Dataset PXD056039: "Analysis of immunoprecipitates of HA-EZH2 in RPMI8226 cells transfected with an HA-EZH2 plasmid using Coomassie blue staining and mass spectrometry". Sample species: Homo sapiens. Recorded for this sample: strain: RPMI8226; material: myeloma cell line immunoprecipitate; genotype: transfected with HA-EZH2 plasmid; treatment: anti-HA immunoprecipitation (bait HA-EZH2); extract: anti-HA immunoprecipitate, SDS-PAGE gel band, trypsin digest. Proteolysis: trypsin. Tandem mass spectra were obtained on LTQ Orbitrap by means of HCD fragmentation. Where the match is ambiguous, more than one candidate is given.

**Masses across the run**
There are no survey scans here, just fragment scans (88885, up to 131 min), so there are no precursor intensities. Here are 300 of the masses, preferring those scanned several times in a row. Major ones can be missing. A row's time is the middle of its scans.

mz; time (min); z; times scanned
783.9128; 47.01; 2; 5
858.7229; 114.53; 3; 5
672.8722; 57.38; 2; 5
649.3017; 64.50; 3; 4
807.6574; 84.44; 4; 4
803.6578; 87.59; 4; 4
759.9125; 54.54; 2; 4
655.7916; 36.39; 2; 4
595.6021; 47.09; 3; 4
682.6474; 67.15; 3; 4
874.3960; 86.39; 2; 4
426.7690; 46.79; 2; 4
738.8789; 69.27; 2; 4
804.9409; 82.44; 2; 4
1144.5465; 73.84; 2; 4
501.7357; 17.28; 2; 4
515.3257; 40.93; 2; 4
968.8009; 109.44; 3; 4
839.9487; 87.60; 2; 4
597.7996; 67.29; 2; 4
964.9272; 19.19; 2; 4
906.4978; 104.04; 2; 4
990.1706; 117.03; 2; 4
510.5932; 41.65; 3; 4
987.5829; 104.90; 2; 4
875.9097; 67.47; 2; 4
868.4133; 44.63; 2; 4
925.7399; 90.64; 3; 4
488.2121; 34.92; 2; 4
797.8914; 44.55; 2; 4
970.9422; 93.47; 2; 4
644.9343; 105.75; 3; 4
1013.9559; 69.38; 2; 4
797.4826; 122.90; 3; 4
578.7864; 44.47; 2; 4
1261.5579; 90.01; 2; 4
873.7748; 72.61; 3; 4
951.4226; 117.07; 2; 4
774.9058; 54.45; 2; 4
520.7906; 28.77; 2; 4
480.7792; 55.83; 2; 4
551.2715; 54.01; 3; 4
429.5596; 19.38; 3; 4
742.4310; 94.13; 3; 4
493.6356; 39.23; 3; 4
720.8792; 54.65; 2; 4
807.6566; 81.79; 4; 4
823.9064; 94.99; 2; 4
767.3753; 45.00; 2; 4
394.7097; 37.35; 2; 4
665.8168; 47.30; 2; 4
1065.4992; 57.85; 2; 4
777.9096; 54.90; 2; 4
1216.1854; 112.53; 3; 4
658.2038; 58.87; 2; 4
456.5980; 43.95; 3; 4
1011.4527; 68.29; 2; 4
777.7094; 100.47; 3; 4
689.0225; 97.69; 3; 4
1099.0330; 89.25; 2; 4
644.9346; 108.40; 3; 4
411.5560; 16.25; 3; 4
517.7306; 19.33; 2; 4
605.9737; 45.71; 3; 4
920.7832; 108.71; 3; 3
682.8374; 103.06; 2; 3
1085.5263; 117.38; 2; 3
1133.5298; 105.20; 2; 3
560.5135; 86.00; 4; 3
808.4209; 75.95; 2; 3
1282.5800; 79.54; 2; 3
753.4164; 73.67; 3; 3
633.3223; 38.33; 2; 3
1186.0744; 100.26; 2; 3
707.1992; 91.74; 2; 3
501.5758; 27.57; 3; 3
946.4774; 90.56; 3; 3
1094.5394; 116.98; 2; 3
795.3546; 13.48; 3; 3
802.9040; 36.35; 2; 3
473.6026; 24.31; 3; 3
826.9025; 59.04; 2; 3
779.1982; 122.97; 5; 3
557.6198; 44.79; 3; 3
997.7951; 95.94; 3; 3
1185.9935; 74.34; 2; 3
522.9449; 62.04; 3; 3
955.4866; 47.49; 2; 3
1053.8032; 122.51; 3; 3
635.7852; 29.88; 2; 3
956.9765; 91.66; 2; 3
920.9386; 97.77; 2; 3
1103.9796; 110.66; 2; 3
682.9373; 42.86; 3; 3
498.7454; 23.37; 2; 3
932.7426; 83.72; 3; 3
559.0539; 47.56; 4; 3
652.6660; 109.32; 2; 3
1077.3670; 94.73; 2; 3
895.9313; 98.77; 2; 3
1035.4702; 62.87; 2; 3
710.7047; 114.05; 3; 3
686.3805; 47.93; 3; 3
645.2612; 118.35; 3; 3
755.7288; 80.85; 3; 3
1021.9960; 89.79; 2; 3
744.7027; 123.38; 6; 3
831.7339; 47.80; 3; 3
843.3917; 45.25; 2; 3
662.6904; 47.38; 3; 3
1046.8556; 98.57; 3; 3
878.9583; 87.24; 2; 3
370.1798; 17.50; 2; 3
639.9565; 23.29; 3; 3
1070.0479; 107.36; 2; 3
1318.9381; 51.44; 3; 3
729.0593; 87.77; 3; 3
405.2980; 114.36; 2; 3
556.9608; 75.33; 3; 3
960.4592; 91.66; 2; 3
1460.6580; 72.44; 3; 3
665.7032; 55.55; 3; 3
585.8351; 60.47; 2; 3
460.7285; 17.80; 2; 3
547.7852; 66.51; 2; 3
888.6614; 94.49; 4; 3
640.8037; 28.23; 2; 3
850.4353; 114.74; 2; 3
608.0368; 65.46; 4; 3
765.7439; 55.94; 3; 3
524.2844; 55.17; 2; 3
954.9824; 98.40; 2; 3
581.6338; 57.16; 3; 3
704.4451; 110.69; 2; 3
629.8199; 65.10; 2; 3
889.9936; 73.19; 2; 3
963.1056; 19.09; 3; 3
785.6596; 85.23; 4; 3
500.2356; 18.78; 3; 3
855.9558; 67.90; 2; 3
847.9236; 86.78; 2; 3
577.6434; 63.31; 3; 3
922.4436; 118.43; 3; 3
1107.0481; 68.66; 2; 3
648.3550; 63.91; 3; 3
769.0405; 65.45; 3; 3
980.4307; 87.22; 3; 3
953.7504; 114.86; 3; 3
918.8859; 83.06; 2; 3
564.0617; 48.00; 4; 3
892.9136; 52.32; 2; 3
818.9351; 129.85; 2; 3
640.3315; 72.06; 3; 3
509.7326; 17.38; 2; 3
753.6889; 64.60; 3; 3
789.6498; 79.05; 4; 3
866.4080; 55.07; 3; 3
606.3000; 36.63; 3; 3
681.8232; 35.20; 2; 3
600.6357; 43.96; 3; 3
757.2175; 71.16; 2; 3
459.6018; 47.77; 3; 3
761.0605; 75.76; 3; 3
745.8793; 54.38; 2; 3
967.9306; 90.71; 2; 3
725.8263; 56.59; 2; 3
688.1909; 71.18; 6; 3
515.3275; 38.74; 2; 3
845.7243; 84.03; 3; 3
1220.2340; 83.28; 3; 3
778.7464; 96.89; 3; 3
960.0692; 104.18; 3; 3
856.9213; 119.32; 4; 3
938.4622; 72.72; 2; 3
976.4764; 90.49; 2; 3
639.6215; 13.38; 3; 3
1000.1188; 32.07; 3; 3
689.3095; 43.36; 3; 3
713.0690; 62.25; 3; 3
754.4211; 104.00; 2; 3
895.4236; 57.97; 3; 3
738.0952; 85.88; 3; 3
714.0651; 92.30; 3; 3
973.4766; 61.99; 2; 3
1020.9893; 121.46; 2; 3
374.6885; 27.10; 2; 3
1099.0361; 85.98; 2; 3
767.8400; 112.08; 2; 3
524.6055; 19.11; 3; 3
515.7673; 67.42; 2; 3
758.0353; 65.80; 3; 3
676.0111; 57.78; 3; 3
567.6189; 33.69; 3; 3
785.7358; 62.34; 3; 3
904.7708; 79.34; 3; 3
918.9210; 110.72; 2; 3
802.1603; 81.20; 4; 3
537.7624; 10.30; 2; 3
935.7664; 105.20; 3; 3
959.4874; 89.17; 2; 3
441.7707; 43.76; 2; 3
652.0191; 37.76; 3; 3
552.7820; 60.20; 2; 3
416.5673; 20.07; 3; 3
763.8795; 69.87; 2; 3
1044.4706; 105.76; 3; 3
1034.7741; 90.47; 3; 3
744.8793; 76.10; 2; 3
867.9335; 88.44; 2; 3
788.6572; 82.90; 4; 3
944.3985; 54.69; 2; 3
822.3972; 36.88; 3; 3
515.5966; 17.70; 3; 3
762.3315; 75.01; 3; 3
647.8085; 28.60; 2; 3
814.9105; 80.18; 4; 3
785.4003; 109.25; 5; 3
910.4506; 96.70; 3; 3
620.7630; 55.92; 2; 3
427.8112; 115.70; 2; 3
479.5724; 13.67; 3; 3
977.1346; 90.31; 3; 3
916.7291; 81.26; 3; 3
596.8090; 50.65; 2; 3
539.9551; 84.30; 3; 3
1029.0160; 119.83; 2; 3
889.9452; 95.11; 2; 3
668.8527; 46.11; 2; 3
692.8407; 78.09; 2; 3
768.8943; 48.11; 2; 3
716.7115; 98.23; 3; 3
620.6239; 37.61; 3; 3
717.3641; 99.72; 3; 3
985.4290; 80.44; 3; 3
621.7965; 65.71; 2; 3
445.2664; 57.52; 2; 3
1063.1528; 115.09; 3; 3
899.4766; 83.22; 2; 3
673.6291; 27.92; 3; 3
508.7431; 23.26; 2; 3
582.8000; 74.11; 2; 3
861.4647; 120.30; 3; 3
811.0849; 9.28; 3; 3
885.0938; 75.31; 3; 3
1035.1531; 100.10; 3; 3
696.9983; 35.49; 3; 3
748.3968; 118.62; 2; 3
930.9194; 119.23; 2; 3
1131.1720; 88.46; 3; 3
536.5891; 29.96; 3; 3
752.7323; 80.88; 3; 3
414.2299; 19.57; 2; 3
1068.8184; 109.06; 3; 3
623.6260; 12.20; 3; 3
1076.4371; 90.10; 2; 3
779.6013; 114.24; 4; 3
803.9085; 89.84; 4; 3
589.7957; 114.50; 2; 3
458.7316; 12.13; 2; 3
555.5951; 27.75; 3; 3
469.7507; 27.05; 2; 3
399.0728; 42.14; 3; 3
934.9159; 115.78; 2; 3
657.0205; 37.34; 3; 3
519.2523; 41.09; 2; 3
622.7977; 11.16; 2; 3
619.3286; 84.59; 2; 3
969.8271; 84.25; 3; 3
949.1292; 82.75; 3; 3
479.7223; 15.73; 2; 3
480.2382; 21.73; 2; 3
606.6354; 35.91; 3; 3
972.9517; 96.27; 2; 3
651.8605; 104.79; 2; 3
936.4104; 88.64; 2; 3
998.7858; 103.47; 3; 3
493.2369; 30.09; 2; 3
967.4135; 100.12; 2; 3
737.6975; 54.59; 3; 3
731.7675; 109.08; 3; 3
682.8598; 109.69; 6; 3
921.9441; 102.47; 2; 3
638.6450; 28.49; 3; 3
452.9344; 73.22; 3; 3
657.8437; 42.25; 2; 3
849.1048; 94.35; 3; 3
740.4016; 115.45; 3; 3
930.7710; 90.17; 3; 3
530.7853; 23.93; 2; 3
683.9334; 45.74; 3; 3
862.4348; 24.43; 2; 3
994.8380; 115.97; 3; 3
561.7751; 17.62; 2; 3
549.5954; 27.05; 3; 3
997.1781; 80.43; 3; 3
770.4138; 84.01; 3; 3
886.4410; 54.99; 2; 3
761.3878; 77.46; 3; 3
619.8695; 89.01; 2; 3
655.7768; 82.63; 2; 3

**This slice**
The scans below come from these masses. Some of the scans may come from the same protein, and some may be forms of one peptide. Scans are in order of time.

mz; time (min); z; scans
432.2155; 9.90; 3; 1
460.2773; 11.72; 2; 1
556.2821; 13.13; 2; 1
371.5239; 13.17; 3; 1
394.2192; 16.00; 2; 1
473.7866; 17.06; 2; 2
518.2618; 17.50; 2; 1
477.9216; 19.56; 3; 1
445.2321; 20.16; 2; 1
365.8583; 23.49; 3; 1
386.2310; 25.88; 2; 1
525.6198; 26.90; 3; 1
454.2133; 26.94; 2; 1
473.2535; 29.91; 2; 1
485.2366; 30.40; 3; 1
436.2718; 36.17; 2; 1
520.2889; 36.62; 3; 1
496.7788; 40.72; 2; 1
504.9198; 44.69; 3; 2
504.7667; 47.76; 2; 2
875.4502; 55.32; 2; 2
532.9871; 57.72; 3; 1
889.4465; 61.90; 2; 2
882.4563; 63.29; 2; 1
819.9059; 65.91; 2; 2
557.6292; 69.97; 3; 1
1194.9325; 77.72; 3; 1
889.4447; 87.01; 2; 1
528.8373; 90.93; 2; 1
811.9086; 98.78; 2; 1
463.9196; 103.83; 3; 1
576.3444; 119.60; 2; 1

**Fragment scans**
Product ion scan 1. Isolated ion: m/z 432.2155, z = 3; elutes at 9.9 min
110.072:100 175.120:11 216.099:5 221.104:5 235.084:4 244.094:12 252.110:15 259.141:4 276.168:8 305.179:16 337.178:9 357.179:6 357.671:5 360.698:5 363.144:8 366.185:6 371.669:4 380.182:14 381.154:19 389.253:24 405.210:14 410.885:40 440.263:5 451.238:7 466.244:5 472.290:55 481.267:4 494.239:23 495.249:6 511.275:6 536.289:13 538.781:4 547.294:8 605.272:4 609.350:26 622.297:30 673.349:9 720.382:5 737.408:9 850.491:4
Fragment assignments: [(175.12, "y1 +R"), (276.17, "y2 +T"), (389.25, "y3 +I"), (536.29, "y4 +M[Oxidation]"), (673.35, "y5 +H"), (337.18, "y5(2+)"), (252.11, "b2 +HN"), (381.15, "b3 +E"), (494.24, "b4 +I"), (622.30, "b5 +Q"), (380.18, "b6(2+) +H"), (259.14, "y2-NH3"), (472.29, "y4-CH4SO"), (609.35, "y5-CH4SO"), (305.18, "y5-CH4SO(2+)"), (737.41, "y6-CH4SO"), (850.49, "y7-CH4SO"), (235.08, "b2-NH3"), (363.14, "b3-H2O"), (605.27, "b5-NH3"), (371.67, "b6-NH3(2+)"), (466.24, "a4"), (410.89, "prec-CH4SO(3+)"), (216.10, "internal NE-CO"), (244.09, "internal NE"), (357.18, "internal NEI"), (110.07, "imm H")]
Candidates, best first:
#1 HNEIQHM[Oxidation]ITR 99%
Source protein: Transcription termination factor 3, mitochondrial (MTERF3, Q96E29)

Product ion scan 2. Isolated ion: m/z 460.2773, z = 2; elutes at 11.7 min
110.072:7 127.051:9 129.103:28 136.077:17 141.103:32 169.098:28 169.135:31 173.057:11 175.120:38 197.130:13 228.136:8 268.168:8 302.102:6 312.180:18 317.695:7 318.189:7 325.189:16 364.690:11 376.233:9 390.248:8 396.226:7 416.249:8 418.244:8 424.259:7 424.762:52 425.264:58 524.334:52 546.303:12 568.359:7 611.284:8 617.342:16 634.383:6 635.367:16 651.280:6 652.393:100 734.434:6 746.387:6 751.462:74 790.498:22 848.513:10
Fragment assignments: [(175.12, "y1 +R"), (312.18, "y2 +H"), (425.26, "y3 +I"), (524.33, "y4 +V"), (652.39, "y5 +Q"), (751.46, "y6 +V"), (376.23, "y6(2+)"), (848.51, "y7 +P"), (424.76, "y7(2+)"), (169.10, "b2 +AP"), (268.17, "b3 +V"), (396.23, "b4 +Q"), (635.37, "y5-NH3"), (318.19, "y5-NH3(2+)"), (734.43, "y6-NH3"), (416.25, "y7-NH3(2+)"), (141.10, "a2"), (169.14, "internal PV-CO"), (197.13, "internal PV"), (228.14, "internal VQ"), (325.19, "internal PVQ"), (424.26, "internal PVQV"), (110.07, "imm H")]
Candidates, best first:
#1 APVQVIHR 99%
Source protein: Proteasomal ATPase-associated factor 1 (PAAF1, Q9BRP4)

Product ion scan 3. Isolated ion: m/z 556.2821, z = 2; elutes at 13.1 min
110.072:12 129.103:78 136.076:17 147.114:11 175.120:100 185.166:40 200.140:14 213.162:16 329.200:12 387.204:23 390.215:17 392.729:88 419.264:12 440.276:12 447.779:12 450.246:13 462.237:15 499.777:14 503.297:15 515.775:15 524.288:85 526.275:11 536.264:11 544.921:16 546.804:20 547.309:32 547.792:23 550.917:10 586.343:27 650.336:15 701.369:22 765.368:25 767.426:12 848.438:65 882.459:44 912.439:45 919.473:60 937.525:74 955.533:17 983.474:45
Fragment assignments: [(175.12, "y1 +R"), (390.22, "y3 +SQ"), (503.30, "y4 +I"), (650.34, "y5 +M[Oxidation]"), (765.37, "y6 +D"), (912.44, "y7 +F"), (983.47, "y8 +A"), (200.14, "b2 +KA"), (462.24, "b4 +FD"), (701.37, "y6-CH4SO"), (848.44, "y7-CH4SO"), (919.47, "y8-CH4SO"), (329.20, "b3-H2O"), (524.29, "prec-CH4SO(2+)")]
Candidates, best first:
#1 KAFDM[Oxidation]ISQR 99%
Source protein: PDZ domain-containing protein GIPC1 (GIPC1, O14908)

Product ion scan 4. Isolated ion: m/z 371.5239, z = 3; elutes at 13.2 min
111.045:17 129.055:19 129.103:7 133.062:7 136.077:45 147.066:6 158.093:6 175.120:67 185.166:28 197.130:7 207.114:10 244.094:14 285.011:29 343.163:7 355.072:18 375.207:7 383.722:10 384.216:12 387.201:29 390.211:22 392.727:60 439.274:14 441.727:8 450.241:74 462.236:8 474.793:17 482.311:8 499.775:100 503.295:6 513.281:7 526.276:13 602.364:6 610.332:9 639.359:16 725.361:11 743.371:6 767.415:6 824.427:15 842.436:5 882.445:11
Fragment assignments: [(175.12, "y1 +R"), (390.21, "y3 +SQ"), (503.30, "y4 +I"), (462.24, "b4"), (158.09, "y1-NH3")]
Candidates, best first:
#1 KAFDM[Oxidation]ISQR picked at isotope +1 75%
Source protein: PDZ domain-containing protein GIPC1 (GIPC1, O14908), if the peptide is right

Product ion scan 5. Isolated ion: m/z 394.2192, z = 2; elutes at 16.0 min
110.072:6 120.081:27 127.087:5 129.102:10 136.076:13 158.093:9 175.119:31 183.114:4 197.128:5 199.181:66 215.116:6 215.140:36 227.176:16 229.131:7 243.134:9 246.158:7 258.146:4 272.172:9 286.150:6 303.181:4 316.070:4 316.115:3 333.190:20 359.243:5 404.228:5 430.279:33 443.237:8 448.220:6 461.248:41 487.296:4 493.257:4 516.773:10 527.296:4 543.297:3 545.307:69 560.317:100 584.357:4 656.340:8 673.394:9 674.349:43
Fragment assignments: [(175.12, "y1 +R"), (246.16, "y2 +A"), (359.24, "y3 +L"), (430.28, "y4 +A"), (545.31, "y5 +D"), (674.35, "y6 +E"), (243.13, "b2 +LE"), (158.09, "y1-NH3"), (229.13, "y2-NH3"), (527.30, "y5-H2O"), (656.34, "y6-H2O"), (215.14, "a2"), (316.12, "internal EDA")]
Candidates, best first:
#1 LEDALAR 99%
Source protein: Proline-rich protein 5 (PRR5, P85299)

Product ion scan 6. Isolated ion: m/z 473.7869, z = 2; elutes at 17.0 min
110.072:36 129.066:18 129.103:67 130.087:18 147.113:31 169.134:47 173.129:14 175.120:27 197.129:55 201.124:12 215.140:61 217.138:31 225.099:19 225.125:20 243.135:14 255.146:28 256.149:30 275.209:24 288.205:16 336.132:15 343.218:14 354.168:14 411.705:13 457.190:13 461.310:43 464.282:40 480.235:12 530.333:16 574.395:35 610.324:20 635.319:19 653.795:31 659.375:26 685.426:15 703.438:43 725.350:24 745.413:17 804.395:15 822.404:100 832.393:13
Fragment assignments: [(147.11, "y1 +K"), (275.21, "y2 +K"), (461.31, "y4 +SV"), (574.40, "y5 +L"), (703.44, "y6 +E"), (243.14, "b2 +EL"), (129.10, "y1-H2O"), (130.09, "y1-NH3"), (685.43, "y6-H2O"), (343.22, "y6-H2O(2+)"), (225.13, "b2-H2O"), (354.17, "b3-H2O"), (215.14, "a2"), (464.28, "prec-H2O(2+)")]
Candidates, best first:
#1 ELELSVKK picked at isotope +1 99%
Source protein: Transcription termination factor 3, mitochondrial (MTERF3, Q96E29) (or a close relative)

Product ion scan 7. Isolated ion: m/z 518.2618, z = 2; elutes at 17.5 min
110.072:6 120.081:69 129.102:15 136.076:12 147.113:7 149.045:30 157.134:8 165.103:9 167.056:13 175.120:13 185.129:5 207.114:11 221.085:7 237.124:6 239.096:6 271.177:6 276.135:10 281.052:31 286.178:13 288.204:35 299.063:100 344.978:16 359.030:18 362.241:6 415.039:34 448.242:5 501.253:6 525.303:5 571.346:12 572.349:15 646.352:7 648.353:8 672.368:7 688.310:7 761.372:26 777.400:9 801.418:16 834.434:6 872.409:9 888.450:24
Fragment assignments: [(147.11, "y1 +K"), (362.24, "y3 +SK"), (525.30, "y4 +Y"), (672.37, "y5 +F"), (801.42, "y6 +E"), (888.45, "y7 +S"), (129.10, "y1-H2O"), (207.11, "a2"), (120.08, "imm F"), (136.08, "imm Y")]
Candidates, best first:
#1 FSEFYSKK 99%
Source protein: Ubiquitin-like domain-containing CTD phosphatase 1 (UBLCP1, Q8WVY7)

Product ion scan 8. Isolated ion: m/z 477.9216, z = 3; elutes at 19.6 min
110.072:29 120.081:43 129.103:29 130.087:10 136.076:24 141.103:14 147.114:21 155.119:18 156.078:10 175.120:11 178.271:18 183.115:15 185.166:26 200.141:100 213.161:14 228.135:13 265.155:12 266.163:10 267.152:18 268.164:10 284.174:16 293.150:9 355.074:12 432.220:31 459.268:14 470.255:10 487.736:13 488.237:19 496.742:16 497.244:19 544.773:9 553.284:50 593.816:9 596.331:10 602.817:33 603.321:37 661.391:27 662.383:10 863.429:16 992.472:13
Fragment assignments: [(147.11, "y1 +K"), (284.17, "y2 +H"), (470.26, "y3 +W"), (863.43, "y6 +HQQ"), (432.22, "y6(2+)"), (992.47, "y7 +E"), (496.74, "y7(2+)"), (553.28, "y8(2+) +L"), (602.82, "y9(2+) +V"), (228.14, "b2 +NI"), (129.10, "y1-H2O"), (130.09, "y1-NH3"), (266.16, "y2-H2O"), (487.74, "y7-H2O(2+)"), (544.77, "y8-NH3(2+)"), (593.82, "y9-H2O(2+)"), (200.14, "a2"), (185.17, "internal IV-CO"), (213.16, "internal IV"), (110.07, "imm H"), (497.24, "y7(2+)+i"), (603.32, "y9(2+)+i")]
Candidates, best first:
#1 NIVLEHQQWHK 99%
Source protein: snRNA-activating protein complex subunit 1 (SNAPC1, Q16533)

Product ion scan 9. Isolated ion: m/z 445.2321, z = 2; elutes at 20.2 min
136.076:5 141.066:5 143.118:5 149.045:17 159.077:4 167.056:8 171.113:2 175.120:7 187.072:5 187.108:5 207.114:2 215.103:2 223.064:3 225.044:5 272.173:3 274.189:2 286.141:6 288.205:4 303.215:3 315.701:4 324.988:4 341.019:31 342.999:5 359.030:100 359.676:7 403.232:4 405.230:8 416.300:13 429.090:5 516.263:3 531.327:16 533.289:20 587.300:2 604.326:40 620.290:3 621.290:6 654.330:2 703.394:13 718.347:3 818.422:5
Fragment assignments: [(175.12, "y1 +R"), (274.19, "y2 +V"), (405.23, "y3 +M"), (533.29, "y4 +Q"), (604.33, "y5 +A"), (703.39, "y6 +V"), (818.42, "y7 +D"), (187.07, "b2 +AD"), (286.14, "b3 +V"), (516.26, "y4-NH3"), (587.30, "y5-NH3"), (159.08, "a2")]
Candidates, best first:
#1 ADVAQMVR 99%
Source protein: Transcription termination factor 3, mitochondrial (MTERF3, Q96E29)

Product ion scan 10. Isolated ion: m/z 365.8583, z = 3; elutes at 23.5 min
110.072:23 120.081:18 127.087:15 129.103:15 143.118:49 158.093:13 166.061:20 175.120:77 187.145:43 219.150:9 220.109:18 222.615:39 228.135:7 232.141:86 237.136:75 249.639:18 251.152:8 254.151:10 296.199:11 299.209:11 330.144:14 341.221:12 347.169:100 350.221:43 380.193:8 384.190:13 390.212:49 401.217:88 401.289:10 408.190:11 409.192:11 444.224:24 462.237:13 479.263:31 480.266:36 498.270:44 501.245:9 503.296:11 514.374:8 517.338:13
Against scan 3, the neutral mass is about 16.00 Da lighter. Shared peaks include scan 3's b4, y1, y3 and y4.
Fragment assignments: [(175.12, "y1 +R"), (390.21, "y3 +SQ"), (503.30, "y4 +I"), (462.24, "b4"), (158.09, "y1-NH3"), (444.22, "b4-H2O"), (222.62, "b4-H2O(2+)"), (120.08, "imm F")]
Candidates, best first:
#1 KAFDMISQR 98%
Source protein: PDZ domain-containing protein GIPC1 (GIPC1, O14908)
Likely co-fragmented peptide: VHIEIGPDGR, charge 3, m/z 364.86; its peaks: y2 232.14, b2 237.14, y3 347.17, b3 350.22, b4 479.26, y5 501.25

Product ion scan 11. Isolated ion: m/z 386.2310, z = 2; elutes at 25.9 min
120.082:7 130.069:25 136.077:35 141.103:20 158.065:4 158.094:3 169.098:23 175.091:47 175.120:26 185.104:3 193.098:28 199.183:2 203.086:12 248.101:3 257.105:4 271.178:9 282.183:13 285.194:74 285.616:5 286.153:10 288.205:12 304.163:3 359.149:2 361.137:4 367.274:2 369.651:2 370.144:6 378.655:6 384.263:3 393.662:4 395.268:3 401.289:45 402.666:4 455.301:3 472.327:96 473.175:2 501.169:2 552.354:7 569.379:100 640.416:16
Fragment assignments: [(175.12, "y1 +R"), (288.21, "y2 +L"), (401.29, "y3 +I"), (472.33, "y4 +A"), (569.38, "y5 +P"), (285.19, "y5(2+)"), (640.42, "y6 +A"), (203.09, "b2 +MA"), (158.09, "y1-NH3"), (271.18, "y2-NH3"), (384.26, "y3-NH3"), (455.30, "y4-NH3"), (552.35, "y5-NH3"), (175.09, "a2"), (141.10, "internal AP-CO"), (169.10, "internal AP"), (282.18, "internal PAI"), (395.27, "internal PAIL")]
Candidates, best first:
#1 MAPAILR 70%

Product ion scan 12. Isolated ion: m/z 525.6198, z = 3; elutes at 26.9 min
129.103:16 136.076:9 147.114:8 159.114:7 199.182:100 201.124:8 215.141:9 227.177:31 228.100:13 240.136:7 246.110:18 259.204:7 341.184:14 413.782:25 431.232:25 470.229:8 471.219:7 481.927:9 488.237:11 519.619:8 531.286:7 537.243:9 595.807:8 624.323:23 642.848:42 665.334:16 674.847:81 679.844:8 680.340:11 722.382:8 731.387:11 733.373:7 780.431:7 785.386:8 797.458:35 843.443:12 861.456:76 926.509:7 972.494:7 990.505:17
Fragment assignments: [(147.11, "y1 +K"), (537.24, "y4 +ENM[Oxidation]"), (665.33, "y5 +K"), (861.46, "y7 +PV"), (431.23, "y7(2+)"), (990.51, "y8 +E"), (595.81, "y10(2+) +SL"), (624.32, "y11(2+) +G"), (674.85, "y12(2+) +T"), (731.39, "y13(2+) +L"), (227.18, "b2 +LL"), (129.10, "y1-H2O"), (797.46, "y7-CH4SO"), (843.44, "y7-H2O"), (972.49, "y8-H2O"), (642.85, "y12-CH4SO(2+)"), (722.38, "y13-H2O(2+)"), (199.18, "a2"), (519.62, "prec-H2O(3+)"), (201.12, "internal SL"), (215.14, "internal LT"), (228.10, "internal TGS-H2O"), (246.11, "internal TGS")]
Candidates, best first:
#1 LLTGSLEPVKENM[Oxidation]K 99%
Source protein: Transcription termination factor 3, mitochondrial (MTERF3, Q96E29)

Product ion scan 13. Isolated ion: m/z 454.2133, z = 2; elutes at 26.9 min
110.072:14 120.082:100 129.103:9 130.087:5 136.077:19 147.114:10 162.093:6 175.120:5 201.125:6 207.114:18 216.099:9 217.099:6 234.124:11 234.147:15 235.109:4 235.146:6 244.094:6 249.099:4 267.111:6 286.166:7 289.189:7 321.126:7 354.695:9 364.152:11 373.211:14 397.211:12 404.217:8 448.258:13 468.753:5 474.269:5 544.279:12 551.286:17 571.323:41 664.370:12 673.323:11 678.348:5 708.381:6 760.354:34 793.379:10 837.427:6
Against scan 7, this peptide measures about 128.10 Da lighter. Recurring here: scan 7's y1. Shifted by that mass: that scan's y3 to 234.15 (y2 here), y4 to 397.21 (y3 here), y5 to 544.28 (y4 here), y6 to 673.32 (y5 here), y7 to 760.35 (y6 here).
Fragment assignments: [(147.11, "y1 +K"), (234.15, "y2 +S"), (397.21, "y3 +Y"), (544.28, "y4 +F"), (673.32, "y5 +E"), (760.35, "y6 +S"), (235.11, "b2 +FS"), (364.15, "b3 +E"), (129.10, "y1-H2O"), (130.09, "y1-NH3"), (217.10, "b2-H2O"), (207.11, "a2"), (120.08, "imm F"), (136.08, "imm Y")]
Candidates, best first:
#1 FSEFYSK 99%
Source protein: Ubiquitin-like domain-containing CTD phosphatase 1 (UBLCP1, Q8WVY7)
Likely co-fragmented peptide: NFYVEHPEVAR, charge 3, m/z 454.23; its peaks: y1 175.12, y4 474.27, y5 571.32, y6 708.38, y7 837.43

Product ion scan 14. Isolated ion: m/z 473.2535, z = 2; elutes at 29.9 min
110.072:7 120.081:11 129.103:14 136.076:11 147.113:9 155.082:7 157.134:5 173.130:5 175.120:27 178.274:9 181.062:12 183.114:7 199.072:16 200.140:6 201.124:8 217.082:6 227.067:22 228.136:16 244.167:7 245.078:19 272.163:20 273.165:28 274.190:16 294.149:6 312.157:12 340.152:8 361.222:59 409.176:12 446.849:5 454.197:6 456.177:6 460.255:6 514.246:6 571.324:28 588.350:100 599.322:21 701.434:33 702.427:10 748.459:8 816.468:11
Fragment assignments: [(175.12, "y1 +R"), (274.19, "y2 +V"), (361.22, "y3 +S"), (588.35, "y5 +NL"), (701.43, "y6 +I"), (816.47, "y7 +D"), (245.08, "b2 +ED"), (571.32, "y5-NH3"), (227.07, "b2-H2O"), (340.15, "b3-H2O"), (454.20, "b4-H2O"), (217.08, "a2"), (173.13, "internal LS-CO"), (183.11, "internal LS-H2O"), (200.14, "internal IN-CO"), (201.12, "internal LS"), (228.14, "internal IN")]
Candidates, best first:
#1 EDINLSVR 99%
Source protein: Pachytene checkpoint protein 2 homolog (TRIP13, Q15645)

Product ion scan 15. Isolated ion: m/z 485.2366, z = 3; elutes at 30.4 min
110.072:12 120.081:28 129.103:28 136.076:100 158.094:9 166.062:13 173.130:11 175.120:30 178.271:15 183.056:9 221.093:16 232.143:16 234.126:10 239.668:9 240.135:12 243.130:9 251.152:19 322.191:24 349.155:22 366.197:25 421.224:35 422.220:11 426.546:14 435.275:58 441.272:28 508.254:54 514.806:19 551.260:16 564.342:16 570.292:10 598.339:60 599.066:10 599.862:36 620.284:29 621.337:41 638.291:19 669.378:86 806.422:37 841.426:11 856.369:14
Fragment assignments: [(175.12, "y1 +R"), (322.19, "y2 +F"), (435.28, "y3 +L"), (598.34, "y4 +Y"), (669.38, "y5 +A"), (251.15, "b2 +IH"), (422.22, "b4 +NG"), (551.26, "b5 +E"), (638.29, "b6 +S"), (856.37, "b8 +M[Oxidation]A"), (158.09, "y1-NH3"), (620.28, "b6-H2O"), (110.07, "imm H"), (120.08, "imm F"), (136.08, "imm Y")]
Candidates, best first:
#1 IHNGESM[Oxidation]AYLFR 98%
Source protein: Phosphoribosyl pyrophosphate synthase-associated protein 1 (PRPSAP1, Q14558)

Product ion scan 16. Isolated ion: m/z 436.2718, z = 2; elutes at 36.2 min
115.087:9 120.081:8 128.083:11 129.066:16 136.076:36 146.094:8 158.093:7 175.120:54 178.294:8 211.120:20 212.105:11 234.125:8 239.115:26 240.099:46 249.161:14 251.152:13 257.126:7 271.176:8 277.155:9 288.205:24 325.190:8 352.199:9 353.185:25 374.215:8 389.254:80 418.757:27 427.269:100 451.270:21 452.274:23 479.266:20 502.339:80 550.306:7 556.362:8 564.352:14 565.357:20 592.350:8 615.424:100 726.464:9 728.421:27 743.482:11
Fragment assignments: [(175.12, "y1 +R"), (288.21, "y2 +L"), (389.25, "y3 +T"), (502.34, "y4 +L"), (615.42, "y5 +L"), (743.48, "y6 +Q"), (257.13, "b2 +QQ"), (158.09, "y1-NH3"), (271.18, "y2-NH3"), (239.12, "b2-H2O"), (240.10, "b2-NH3"), (352.20, "b3-H2O"), (353.19, "b3-NH3"), (427.27, "prec-H2O(2+)")]
Candidates, best first:
#1 QQLLTLR 99%
Source protein: Pachytene checkpoint protein 2 homolog (TRIP13, Q15645) (or a close relative)

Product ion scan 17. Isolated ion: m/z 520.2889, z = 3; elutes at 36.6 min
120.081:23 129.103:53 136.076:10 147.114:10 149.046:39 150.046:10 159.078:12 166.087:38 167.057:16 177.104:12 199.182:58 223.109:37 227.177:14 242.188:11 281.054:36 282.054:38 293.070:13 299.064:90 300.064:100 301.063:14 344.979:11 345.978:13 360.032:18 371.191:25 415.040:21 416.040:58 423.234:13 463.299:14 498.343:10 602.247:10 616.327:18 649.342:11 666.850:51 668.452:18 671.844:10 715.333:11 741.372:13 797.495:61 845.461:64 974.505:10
Against scan 12, this peptide measures about 15.99 Da lighter. Shared peaks include scan 12's b2 and y1. Shifted by that mass, divided by the ion's charge: that scan's y5 to 649.34, y7 to 845.46, y7(2+) to 423.23, y8 to 974.51, y11(2+) to 616.33.
Fragment assignments: [(147.11, "y1 +K"), (649.34, "y5"), (845.46, "y7 +PV"), (423.23, "y7(2+)"), (974.51, "y8 +E"), (616.33, "y11(2+) +GSL"), (666.85, "y12(2+) +T"), (227.18, "b2 +LL"), (129.10, "y1-H2O"), (199.18, "a2")]
Candidates, best first:
#1 LLTGSLEPVKENMK 90%
Source protein: Transcription termination factor 3, mitochondrial (MTERF3, Q96E29)

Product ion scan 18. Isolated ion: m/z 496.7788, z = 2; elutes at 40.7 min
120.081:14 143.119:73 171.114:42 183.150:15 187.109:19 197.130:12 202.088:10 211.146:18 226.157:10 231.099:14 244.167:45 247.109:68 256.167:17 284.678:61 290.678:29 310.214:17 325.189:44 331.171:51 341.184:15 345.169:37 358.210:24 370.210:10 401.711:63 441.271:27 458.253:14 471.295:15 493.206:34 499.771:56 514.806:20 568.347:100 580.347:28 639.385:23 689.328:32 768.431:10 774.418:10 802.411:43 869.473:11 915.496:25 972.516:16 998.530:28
Fragment assignments: -
Candidates, best first: unknown

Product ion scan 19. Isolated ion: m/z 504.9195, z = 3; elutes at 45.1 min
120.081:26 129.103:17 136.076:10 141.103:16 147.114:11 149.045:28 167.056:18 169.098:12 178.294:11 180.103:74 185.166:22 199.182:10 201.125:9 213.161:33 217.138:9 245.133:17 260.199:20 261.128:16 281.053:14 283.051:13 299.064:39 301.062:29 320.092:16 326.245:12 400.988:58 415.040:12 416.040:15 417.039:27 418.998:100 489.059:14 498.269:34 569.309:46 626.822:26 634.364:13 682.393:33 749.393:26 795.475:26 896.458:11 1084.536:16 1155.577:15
Fragment assignments: [(147.11, "y1 +K"), (260.20, "y2 +L"), (634.36, "y5 +MDK"), (749.39, "y6 +D"), (896.46, "y7 +F"), (1084.54, "y9 +ST"), (1155.58, "y10 +A"), (626.82, "y11(2+) +P"), (261.13, "b2 +IM[Oxidation]"), (129.10, "y1-H2O"), (120.08, "imm F")]
Candidates, best first:
#1 IM[Oxidation]PASTFDMDKLK 99%
Source protein: Carnosine N-methyltransferase (CARNMT1, Q8N4J0)

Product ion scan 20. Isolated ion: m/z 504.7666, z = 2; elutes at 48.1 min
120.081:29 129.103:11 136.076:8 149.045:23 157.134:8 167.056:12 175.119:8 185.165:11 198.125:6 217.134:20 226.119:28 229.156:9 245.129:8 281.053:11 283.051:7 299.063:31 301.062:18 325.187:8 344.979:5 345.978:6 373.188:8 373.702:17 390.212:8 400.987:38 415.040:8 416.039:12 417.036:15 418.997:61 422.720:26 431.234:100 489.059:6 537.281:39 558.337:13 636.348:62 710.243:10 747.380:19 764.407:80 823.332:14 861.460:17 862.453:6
Fragment assignments: [(175.12, "y1 +R"), (390.21, "y3 +NT"), (537.28, "y4 +F"), (636.35, "y5 +V"), (764.41, "y6 +Q"), (861.46, "y7 +P"), (431.23, "y7(2+)"), (245.13, "b2 +FP"), (373.19, "b3 +Q"), (747.38, "y6-NH3"), (373.70, "y6-H2O(2+)"), (422.72, "y7-NH3(2+)"), (217.13, "a2"), (198.13, "internal PQ-CO"), (226.12, "internal PQ"), (325.19, "internal PQV"), (120.08, "imm F")]
Candidates, best first:
#1 FPQVFNTR 99%
Source protein: Transcription termination factor 3, mitochondrial (MTERF3, Q96E29)

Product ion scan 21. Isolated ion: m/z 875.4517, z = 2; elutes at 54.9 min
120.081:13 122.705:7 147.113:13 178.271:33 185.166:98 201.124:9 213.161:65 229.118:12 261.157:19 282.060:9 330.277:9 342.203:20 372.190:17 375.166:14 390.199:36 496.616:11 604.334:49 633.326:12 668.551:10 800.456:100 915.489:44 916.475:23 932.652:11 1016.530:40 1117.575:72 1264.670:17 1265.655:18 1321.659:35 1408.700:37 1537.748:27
Fragment assignments: [(147.11, "y1 +K"), (261.16, "y2 +N"), (390.20, "y3 +E"), (604.33, "y5 +TI"), (800.46, "y7 +PV"), (915.49, "y8 +D"), (1016.53, "y9 +T"), (1117.58, "y10 +T"), (1321.66, "y12 +GF"), (1408.70, "y13 +S"), (1537.75, "y14 +E"), (213.16, "b2 +LV"), (342.20, "b3 +E"), (633.33, "b6 +SGF"), (372.19, "y3-H2O"), (185.17, "a2"), (201.12, "internal VT"), (229.12, "internal VE"), (120.08, "imm F")]
Candidates, best first:
#1 LVESGFTTDPVTIENK 99%

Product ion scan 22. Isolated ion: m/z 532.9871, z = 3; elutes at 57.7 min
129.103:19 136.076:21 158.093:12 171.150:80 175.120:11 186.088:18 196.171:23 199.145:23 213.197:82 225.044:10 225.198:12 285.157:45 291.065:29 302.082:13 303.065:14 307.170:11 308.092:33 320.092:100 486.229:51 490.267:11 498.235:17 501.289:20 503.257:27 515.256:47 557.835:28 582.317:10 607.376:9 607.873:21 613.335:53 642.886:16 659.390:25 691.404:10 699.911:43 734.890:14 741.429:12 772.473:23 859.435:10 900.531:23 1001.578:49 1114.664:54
Fragment assignments: [(175.12, "y1 +R"), (659.39, "y5"), (772.47, "y6 +I"), (900.53, "y7 +Q"), (1001.58, "y8 +T"), (501.29, "y8(2+)"), (1114.66, "y9 +L"), (557.84, "y9(2+)"), (607.38, "y10(2+) +V"), (642.89, "y11(2+) +A"), (699.91, "y12(2+) +N"), (199.15, "b2 +VV"), (158.09, "y1-NH3"), (691.40, "y12-NH3(2+)"), (171.15, "a2"), (285.16, "internal VNA")]
Candidates, best first:
#1 VVNAVLTQIDQIKR 99%
Source protein: Pachytene checkpoint protein 2 homolog (TRIP13, Q15645)

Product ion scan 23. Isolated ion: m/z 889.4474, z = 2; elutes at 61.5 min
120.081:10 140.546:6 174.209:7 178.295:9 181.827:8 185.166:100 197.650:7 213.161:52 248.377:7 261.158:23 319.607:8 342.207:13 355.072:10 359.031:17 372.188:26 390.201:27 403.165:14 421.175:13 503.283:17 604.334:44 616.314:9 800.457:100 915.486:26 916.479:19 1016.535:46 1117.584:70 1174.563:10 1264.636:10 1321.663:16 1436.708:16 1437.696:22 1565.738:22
Relative to scan 21, the neutral mass is about 27.99 Da heavier. Shared peaks include that scan's y2, y3, y5, y7, y8, y9, y10 and y12. Shifted by that mass: that scan's y13 to 1436.71, y14 to 1565.74.
Fragment assignments: [(261.16, "y2 +NK"), (390.20, "y3 +E"), (503.28, "y4 +I"), (604.33, "y5 +T"), (800.46, "y7 +PV"), (915.49, "y8 +D"), (1016.54, "y9 +T"), (1117.58, "y10 +T"), (1264.64, "y11 +F"), (1321.66, "y12 +G"), (1436.71, "y13 +S[Formyl]"), (1565.74, "y14 +E"), (213.16, "b2 +LV"), (342.21, "b3 +E"), (1174.56, "b11"), (372.19, "y3-H2O"), (185.17, "a2"), (421.18, "internal S[Formyl]GFT"), (120.08, "imm F")]
Candidates, best first:
#1 LVES[Formyl]GFTTDPVTIENK 90%

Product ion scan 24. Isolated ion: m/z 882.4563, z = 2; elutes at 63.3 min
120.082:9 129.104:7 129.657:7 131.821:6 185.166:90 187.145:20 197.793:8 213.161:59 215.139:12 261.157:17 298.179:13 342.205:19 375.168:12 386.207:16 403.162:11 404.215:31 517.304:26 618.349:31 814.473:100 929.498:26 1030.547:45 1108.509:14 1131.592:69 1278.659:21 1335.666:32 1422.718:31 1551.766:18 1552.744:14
Relative to scan 21, this peptide measures about 14.01 Da heavier. The peaks in common include that scan's b2, b3 and y2. Shifted by that mass: that scan's y3 to 404.22, y5 to 618.35, y7 to 814.47, y8 to 929.50, y9 to 1030.55.
Fragment assignments: [(261.16, "y2 +NK"), (404.22, "y3 +E[Methyl]"), (517.30, "y4 +I"), (618.35, "y5 +T"), (814.47, "y7 +PV"), (929.50, "y8 +D"), (1030.55, "y9 +T"), (1131.59, "y10 +T"), (1278.66, "y11 +F"), (1422.72, "y13 +SG"), (1551.77, "y14 +E"), (213.16, "b2 +LV"), (342.21, "b3 +E"), (129.10, "y1-H2O"), (386.21, "y3-H2O"), (185.17, "a2"), (187.15, "internal TI-CO"), (215.14, "internal TI"), (298.18, "internal PVT"), (120.08, "imm F")]
Candidates, best first:
#1 LVESGFTTDPVTIE[Methyl]NK 90%

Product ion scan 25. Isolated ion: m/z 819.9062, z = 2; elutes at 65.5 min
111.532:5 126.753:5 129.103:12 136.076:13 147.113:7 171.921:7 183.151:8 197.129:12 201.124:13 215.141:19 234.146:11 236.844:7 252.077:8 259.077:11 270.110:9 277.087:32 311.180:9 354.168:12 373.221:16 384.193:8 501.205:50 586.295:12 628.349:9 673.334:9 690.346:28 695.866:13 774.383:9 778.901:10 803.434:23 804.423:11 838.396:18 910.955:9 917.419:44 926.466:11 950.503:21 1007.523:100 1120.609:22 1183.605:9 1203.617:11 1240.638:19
Fragment assignments: [(147.11, "y1 +K"), (234.15, "y2 +S"), (690.35, "y6"), (803.43, "y7 +I"), (950.50, "y8 +F"), (1007.52, "y9 +G"), (1120.61, "y10 +I"), (129.10, "y1-H2O"), (354.17, "b3-H2O"), (501.21, "b4-H2O"), (215.14, "a2"), (259.08, "internal EM[Oxidation]-H2O"), (277.09, "internal EM[Oxidation]")]
Candidates, best first:
#1 ELEM[Oxidation]IGFIENNVSK 99%
Source protein: Pachytene checkpoint protein 2 homolog (TRIP13, Q15645)

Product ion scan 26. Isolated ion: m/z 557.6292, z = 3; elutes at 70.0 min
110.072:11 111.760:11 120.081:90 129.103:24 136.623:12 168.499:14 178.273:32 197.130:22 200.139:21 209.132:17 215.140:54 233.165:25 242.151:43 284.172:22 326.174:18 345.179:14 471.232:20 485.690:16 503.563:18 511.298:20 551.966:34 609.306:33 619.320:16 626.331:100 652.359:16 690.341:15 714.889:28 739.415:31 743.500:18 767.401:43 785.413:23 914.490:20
Fragment assignments: [(284.17, "y2 +HK"), (511.30, "y4 +LN"), (626.33, "y5 +D"), (739.42, "y6 +L"), (714.89, "y12(2+)"), (785.41, "b7"), (129.10, "y1-H2O"), (609.31, "y5-NH3"), (652.36, "b6-H2O"), (767.40, "b7-H2O"), (215.14, "a2"), (551.97, "prec-NH3(3+)"), (200.14, "internal AK"), (110.07, "imm H"), (120.08, "imm F")]
Candidates, best first:
#1 EIAKLDDFLDLNHK 90%
Source protein: Ubiquitin-like domain-containing CTD phosphatase 1 (UBLCP1, Q8WVY7)

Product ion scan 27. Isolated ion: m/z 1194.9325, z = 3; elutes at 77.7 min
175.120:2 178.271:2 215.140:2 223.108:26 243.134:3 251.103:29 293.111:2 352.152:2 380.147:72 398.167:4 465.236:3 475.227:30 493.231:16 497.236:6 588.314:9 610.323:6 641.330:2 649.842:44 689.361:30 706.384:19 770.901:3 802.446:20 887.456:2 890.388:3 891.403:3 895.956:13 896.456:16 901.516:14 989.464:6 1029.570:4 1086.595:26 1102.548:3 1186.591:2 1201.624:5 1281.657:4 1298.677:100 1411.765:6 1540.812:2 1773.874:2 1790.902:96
Fragment assignments: [(175.12, "y1 +R"), (1411.77, "b13"), (706.38, "b13(2+)"), (1540.81, "b14 +E"), (770.90, "b14(2+)")]
Candidates, best first:
#1 EDKPLSLSMPVITEEEENESLSGTEFTASKKR picked at isotope +1 55%
#2 EDKPLSLSMPVITEEEEN[Deamidated]ESLSGTEFTASKKR 5%
A deamidated peptide is hard to tell from a heavier isotope of the unmodified one.
Source protein: snRNA-activating protein complex subunit 1 (SNAPC1, Q16533), if the peptide is right

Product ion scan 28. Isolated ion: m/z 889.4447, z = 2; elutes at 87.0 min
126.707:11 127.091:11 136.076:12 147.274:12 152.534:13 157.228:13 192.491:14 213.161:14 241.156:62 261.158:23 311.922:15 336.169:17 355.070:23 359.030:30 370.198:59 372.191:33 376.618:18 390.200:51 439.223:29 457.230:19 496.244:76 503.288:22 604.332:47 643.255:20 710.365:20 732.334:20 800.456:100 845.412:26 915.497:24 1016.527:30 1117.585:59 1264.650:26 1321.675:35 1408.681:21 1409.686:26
Same precursor as scan 23, but 26 min later. A modification may sit on another residue here, which would move the fragments between the two sites. Shared peaks include that scan's y4, y5, y7, y8, y9, y10, y11 and y12.
Fragment assignments: [(261.16, "y2 +NK"), (390.20, "y3 +E"), (503.29, "y4 +I"), (604.33, "y5 +T"), (800.46, "y7 +PV"), (915.50, "y8 +D"), (1016.53, "y9 +T"), (1117.59, "y10 +T"), (1264.65, "y11 +F"), (1321.68, "y12 +G"), (1408.68, "y13 +S"), (241.16, "b2 +[Formyl]-LV"), (370.20, "b3 +E"), (457.23, "b4 +S"), (372.19, "y3-H2O"), (439.22, "b4-H2O"), (496.24, "b5-H2O"), (845.41, "b8-H2O"), (213.16, "a2"), (1409.69, "y13+i")]
Candidates, best first:
#1 [Formyl]-LVESGFTTDPVTIENK 85%

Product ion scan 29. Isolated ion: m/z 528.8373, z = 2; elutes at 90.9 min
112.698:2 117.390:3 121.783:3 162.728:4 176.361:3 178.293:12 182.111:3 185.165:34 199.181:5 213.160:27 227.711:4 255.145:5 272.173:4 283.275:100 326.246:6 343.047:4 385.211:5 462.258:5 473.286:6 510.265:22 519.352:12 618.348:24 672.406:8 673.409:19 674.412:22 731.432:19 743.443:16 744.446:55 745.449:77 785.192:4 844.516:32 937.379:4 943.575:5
Fragment assignments: [(462.26, "y4"), (618.35, "y6 +GV"), (731.43, "y7 +L"), (844.52, "y8 +L"), (213.16, "b2 +LV"), (326.25, "b3 +L"), (185.17, "a2"), (385.21, "internal LGVD")]
Candidates, best first:
#1 LVLLGVDLSK 99%
Source protein: Transcription termination factor 3, mitochondrial (MTERF3, Q96E29)

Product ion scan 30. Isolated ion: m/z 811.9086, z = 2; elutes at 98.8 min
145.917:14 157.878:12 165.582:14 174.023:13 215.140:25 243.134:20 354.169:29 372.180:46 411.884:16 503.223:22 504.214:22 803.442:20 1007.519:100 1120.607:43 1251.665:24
Compared with scan 25, the neutral mass is about 16.00 Da lighter. The peaks in common include scan 25's y7, y9 and y10.
Fragment assignments: [(803.44, "y7"), (1007.52, "y9 +GF"), (1120.61, "y10 +I"), (1251.67, "y11 +M"), (243.13, "b2 +EL"), (372.18, "b3 +E"), (503.22, "b4 +M"), (354.17, "b3-H2O"), (215.14, "a2")]
Candidates, best first:
#1 ELEMIGFIENNVSK 90%
Source protein: Pachytene checkpoint protein 2 homolog (TRIP13, Q15645)

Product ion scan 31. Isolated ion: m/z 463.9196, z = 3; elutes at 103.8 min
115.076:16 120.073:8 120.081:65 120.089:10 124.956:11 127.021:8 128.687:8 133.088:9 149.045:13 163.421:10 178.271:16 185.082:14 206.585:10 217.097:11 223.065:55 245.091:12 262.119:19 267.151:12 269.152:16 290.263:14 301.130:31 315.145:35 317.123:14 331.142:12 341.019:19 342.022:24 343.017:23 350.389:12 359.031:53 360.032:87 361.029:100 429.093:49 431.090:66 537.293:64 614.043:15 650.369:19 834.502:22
Fragment assignments: [(537.29, "y4"), (269.15, "y4(2+)"), (650.37, "y5 +L"), (834.50, "y7 +AL"), (262.12, "b2 +FN"), (245.09, "b2-NH3"), (120.08, "imm F")]
Candidates, best first:
#1 FNFFALLPHQR 90%
Source protein: Protein arginine methyltransferase NDUFAF7, mitochondrial (NDUFAF7, Q7L592)

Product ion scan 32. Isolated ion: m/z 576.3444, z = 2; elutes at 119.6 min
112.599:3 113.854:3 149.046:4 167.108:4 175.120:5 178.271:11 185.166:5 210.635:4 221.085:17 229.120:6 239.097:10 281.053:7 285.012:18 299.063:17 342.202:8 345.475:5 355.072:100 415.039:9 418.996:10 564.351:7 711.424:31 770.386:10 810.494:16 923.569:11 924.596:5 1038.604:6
Fragment assignments: [(175.12, "y1 +R"), (564.35, "y4 +YLL"), (711.42, "y5 +F"), (810.49, "y6 +V"), (923.57, "y7 +I"), (1038.60, "y8 +D"), (229.12, "b2 +LD"), (342.20, "b3 +I")]
Candidates, best first:
#1 LDIVFYLLR 99%
Source protein: 26S proteasome non-ATPase regulatory subunit 6 (PSMD6, Q15008)

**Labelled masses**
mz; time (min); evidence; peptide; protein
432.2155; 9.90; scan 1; HNEIQHM[Oxidation]ITR; MTERF3
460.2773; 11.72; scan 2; APVQVIHR; PAAF1
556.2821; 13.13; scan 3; KAFDM[Oxidation]ISQR; GIPC1
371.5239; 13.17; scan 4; KAFDM[Oxidation]ISQR picked at isotope +1 (uncertain); GIPC1, if the peptide is right
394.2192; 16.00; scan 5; LEDALAR; PRR5
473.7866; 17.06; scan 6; ELELSVKK picked at isotope +1; MTERF3 (or a close relative)
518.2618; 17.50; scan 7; FSEFYSKK; UBLCP1
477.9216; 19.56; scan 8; NIVLEHQQWHK; SNAPC1
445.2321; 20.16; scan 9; ADVAQMVR; MTERF3
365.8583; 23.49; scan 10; KAFDMISQR; GIPC1
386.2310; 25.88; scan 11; MAPAILR (uncertain); -
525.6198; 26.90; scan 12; LLTGSLEPVKENM[Oxidation]K; MTERF3
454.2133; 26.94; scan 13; FSEFYSK; UBLCP1
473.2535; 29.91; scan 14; EDINLSVR; TRIP13
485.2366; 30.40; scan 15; IHNGESM[Oxidation]AYLFR; PRPSAP1
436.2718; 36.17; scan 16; QQLLTLR; TRIP13 (or a close relative)
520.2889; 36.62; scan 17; LLTGSLEPVKENMK; MTERF3
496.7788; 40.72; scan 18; unknown; -
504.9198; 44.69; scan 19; IM[Oxidation]PASTFDMDKLK; CARNMT1
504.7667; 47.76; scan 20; FPQVFNTR; MTERF3
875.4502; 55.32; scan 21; LVESGFTTDPVTIENK; -
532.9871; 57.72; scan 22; VVNAVLTQIDQIKR; TRIP13
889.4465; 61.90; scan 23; LVES[Formyl]GFTTDPVTIENK; -
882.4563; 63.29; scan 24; LVESGFTTDPVTIE[Methyl]NK; -
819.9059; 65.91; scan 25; ELEM[Oxidation]IGFIENNVSK; TRIP13
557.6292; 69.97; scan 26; EIAKLDDFLDLNHK; UBLCP1
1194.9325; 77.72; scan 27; EDKPLSLSMPVITEEEENESLSGTEFTASKKR picked at isotope +1 (uncertain); SNAPC1, if the peptide is right
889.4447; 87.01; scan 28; [Formyl]-LVESGFTTDPVTIENK; -
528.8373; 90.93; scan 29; LVLLGVDLSK; MTERF3
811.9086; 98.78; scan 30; ELEMIGFIENNVSK; TRIP13
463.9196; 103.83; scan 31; FNFFALLPHQR; NDUFAF7
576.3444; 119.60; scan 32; LDIVFYLLR; PSMD6

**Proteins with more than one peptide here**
- Scans 1, 6, 9, 12, 17, 20 and 29: 6 peptides of Transcription termination factor 3, mitochondrial (MTERF3, Q96E29). These scans cover residues 159-168, 238-245, 268-275, 286-299, 309-318 and 351-358 of its 417 residues. 1 of the peptides could also come from a close relative.
- Scans 7, 13 and 26: 3 peptides of Ubiquitin-like domain-containing CTD phosphatase 1 (UBLCP1, Q8WVY7). These scans cover residues 239-246 and 293-306 of its 318 residues.
- Scans 14, 16, 22, 25 and 30: 4 peptides of Pachytene checkpoint protein 2 homolog (TRIP13, Q15645). These scans cover residues 36-43, 276-289 and 348-368 of its 432 residues. 1 of the peptides could also come from a close relative.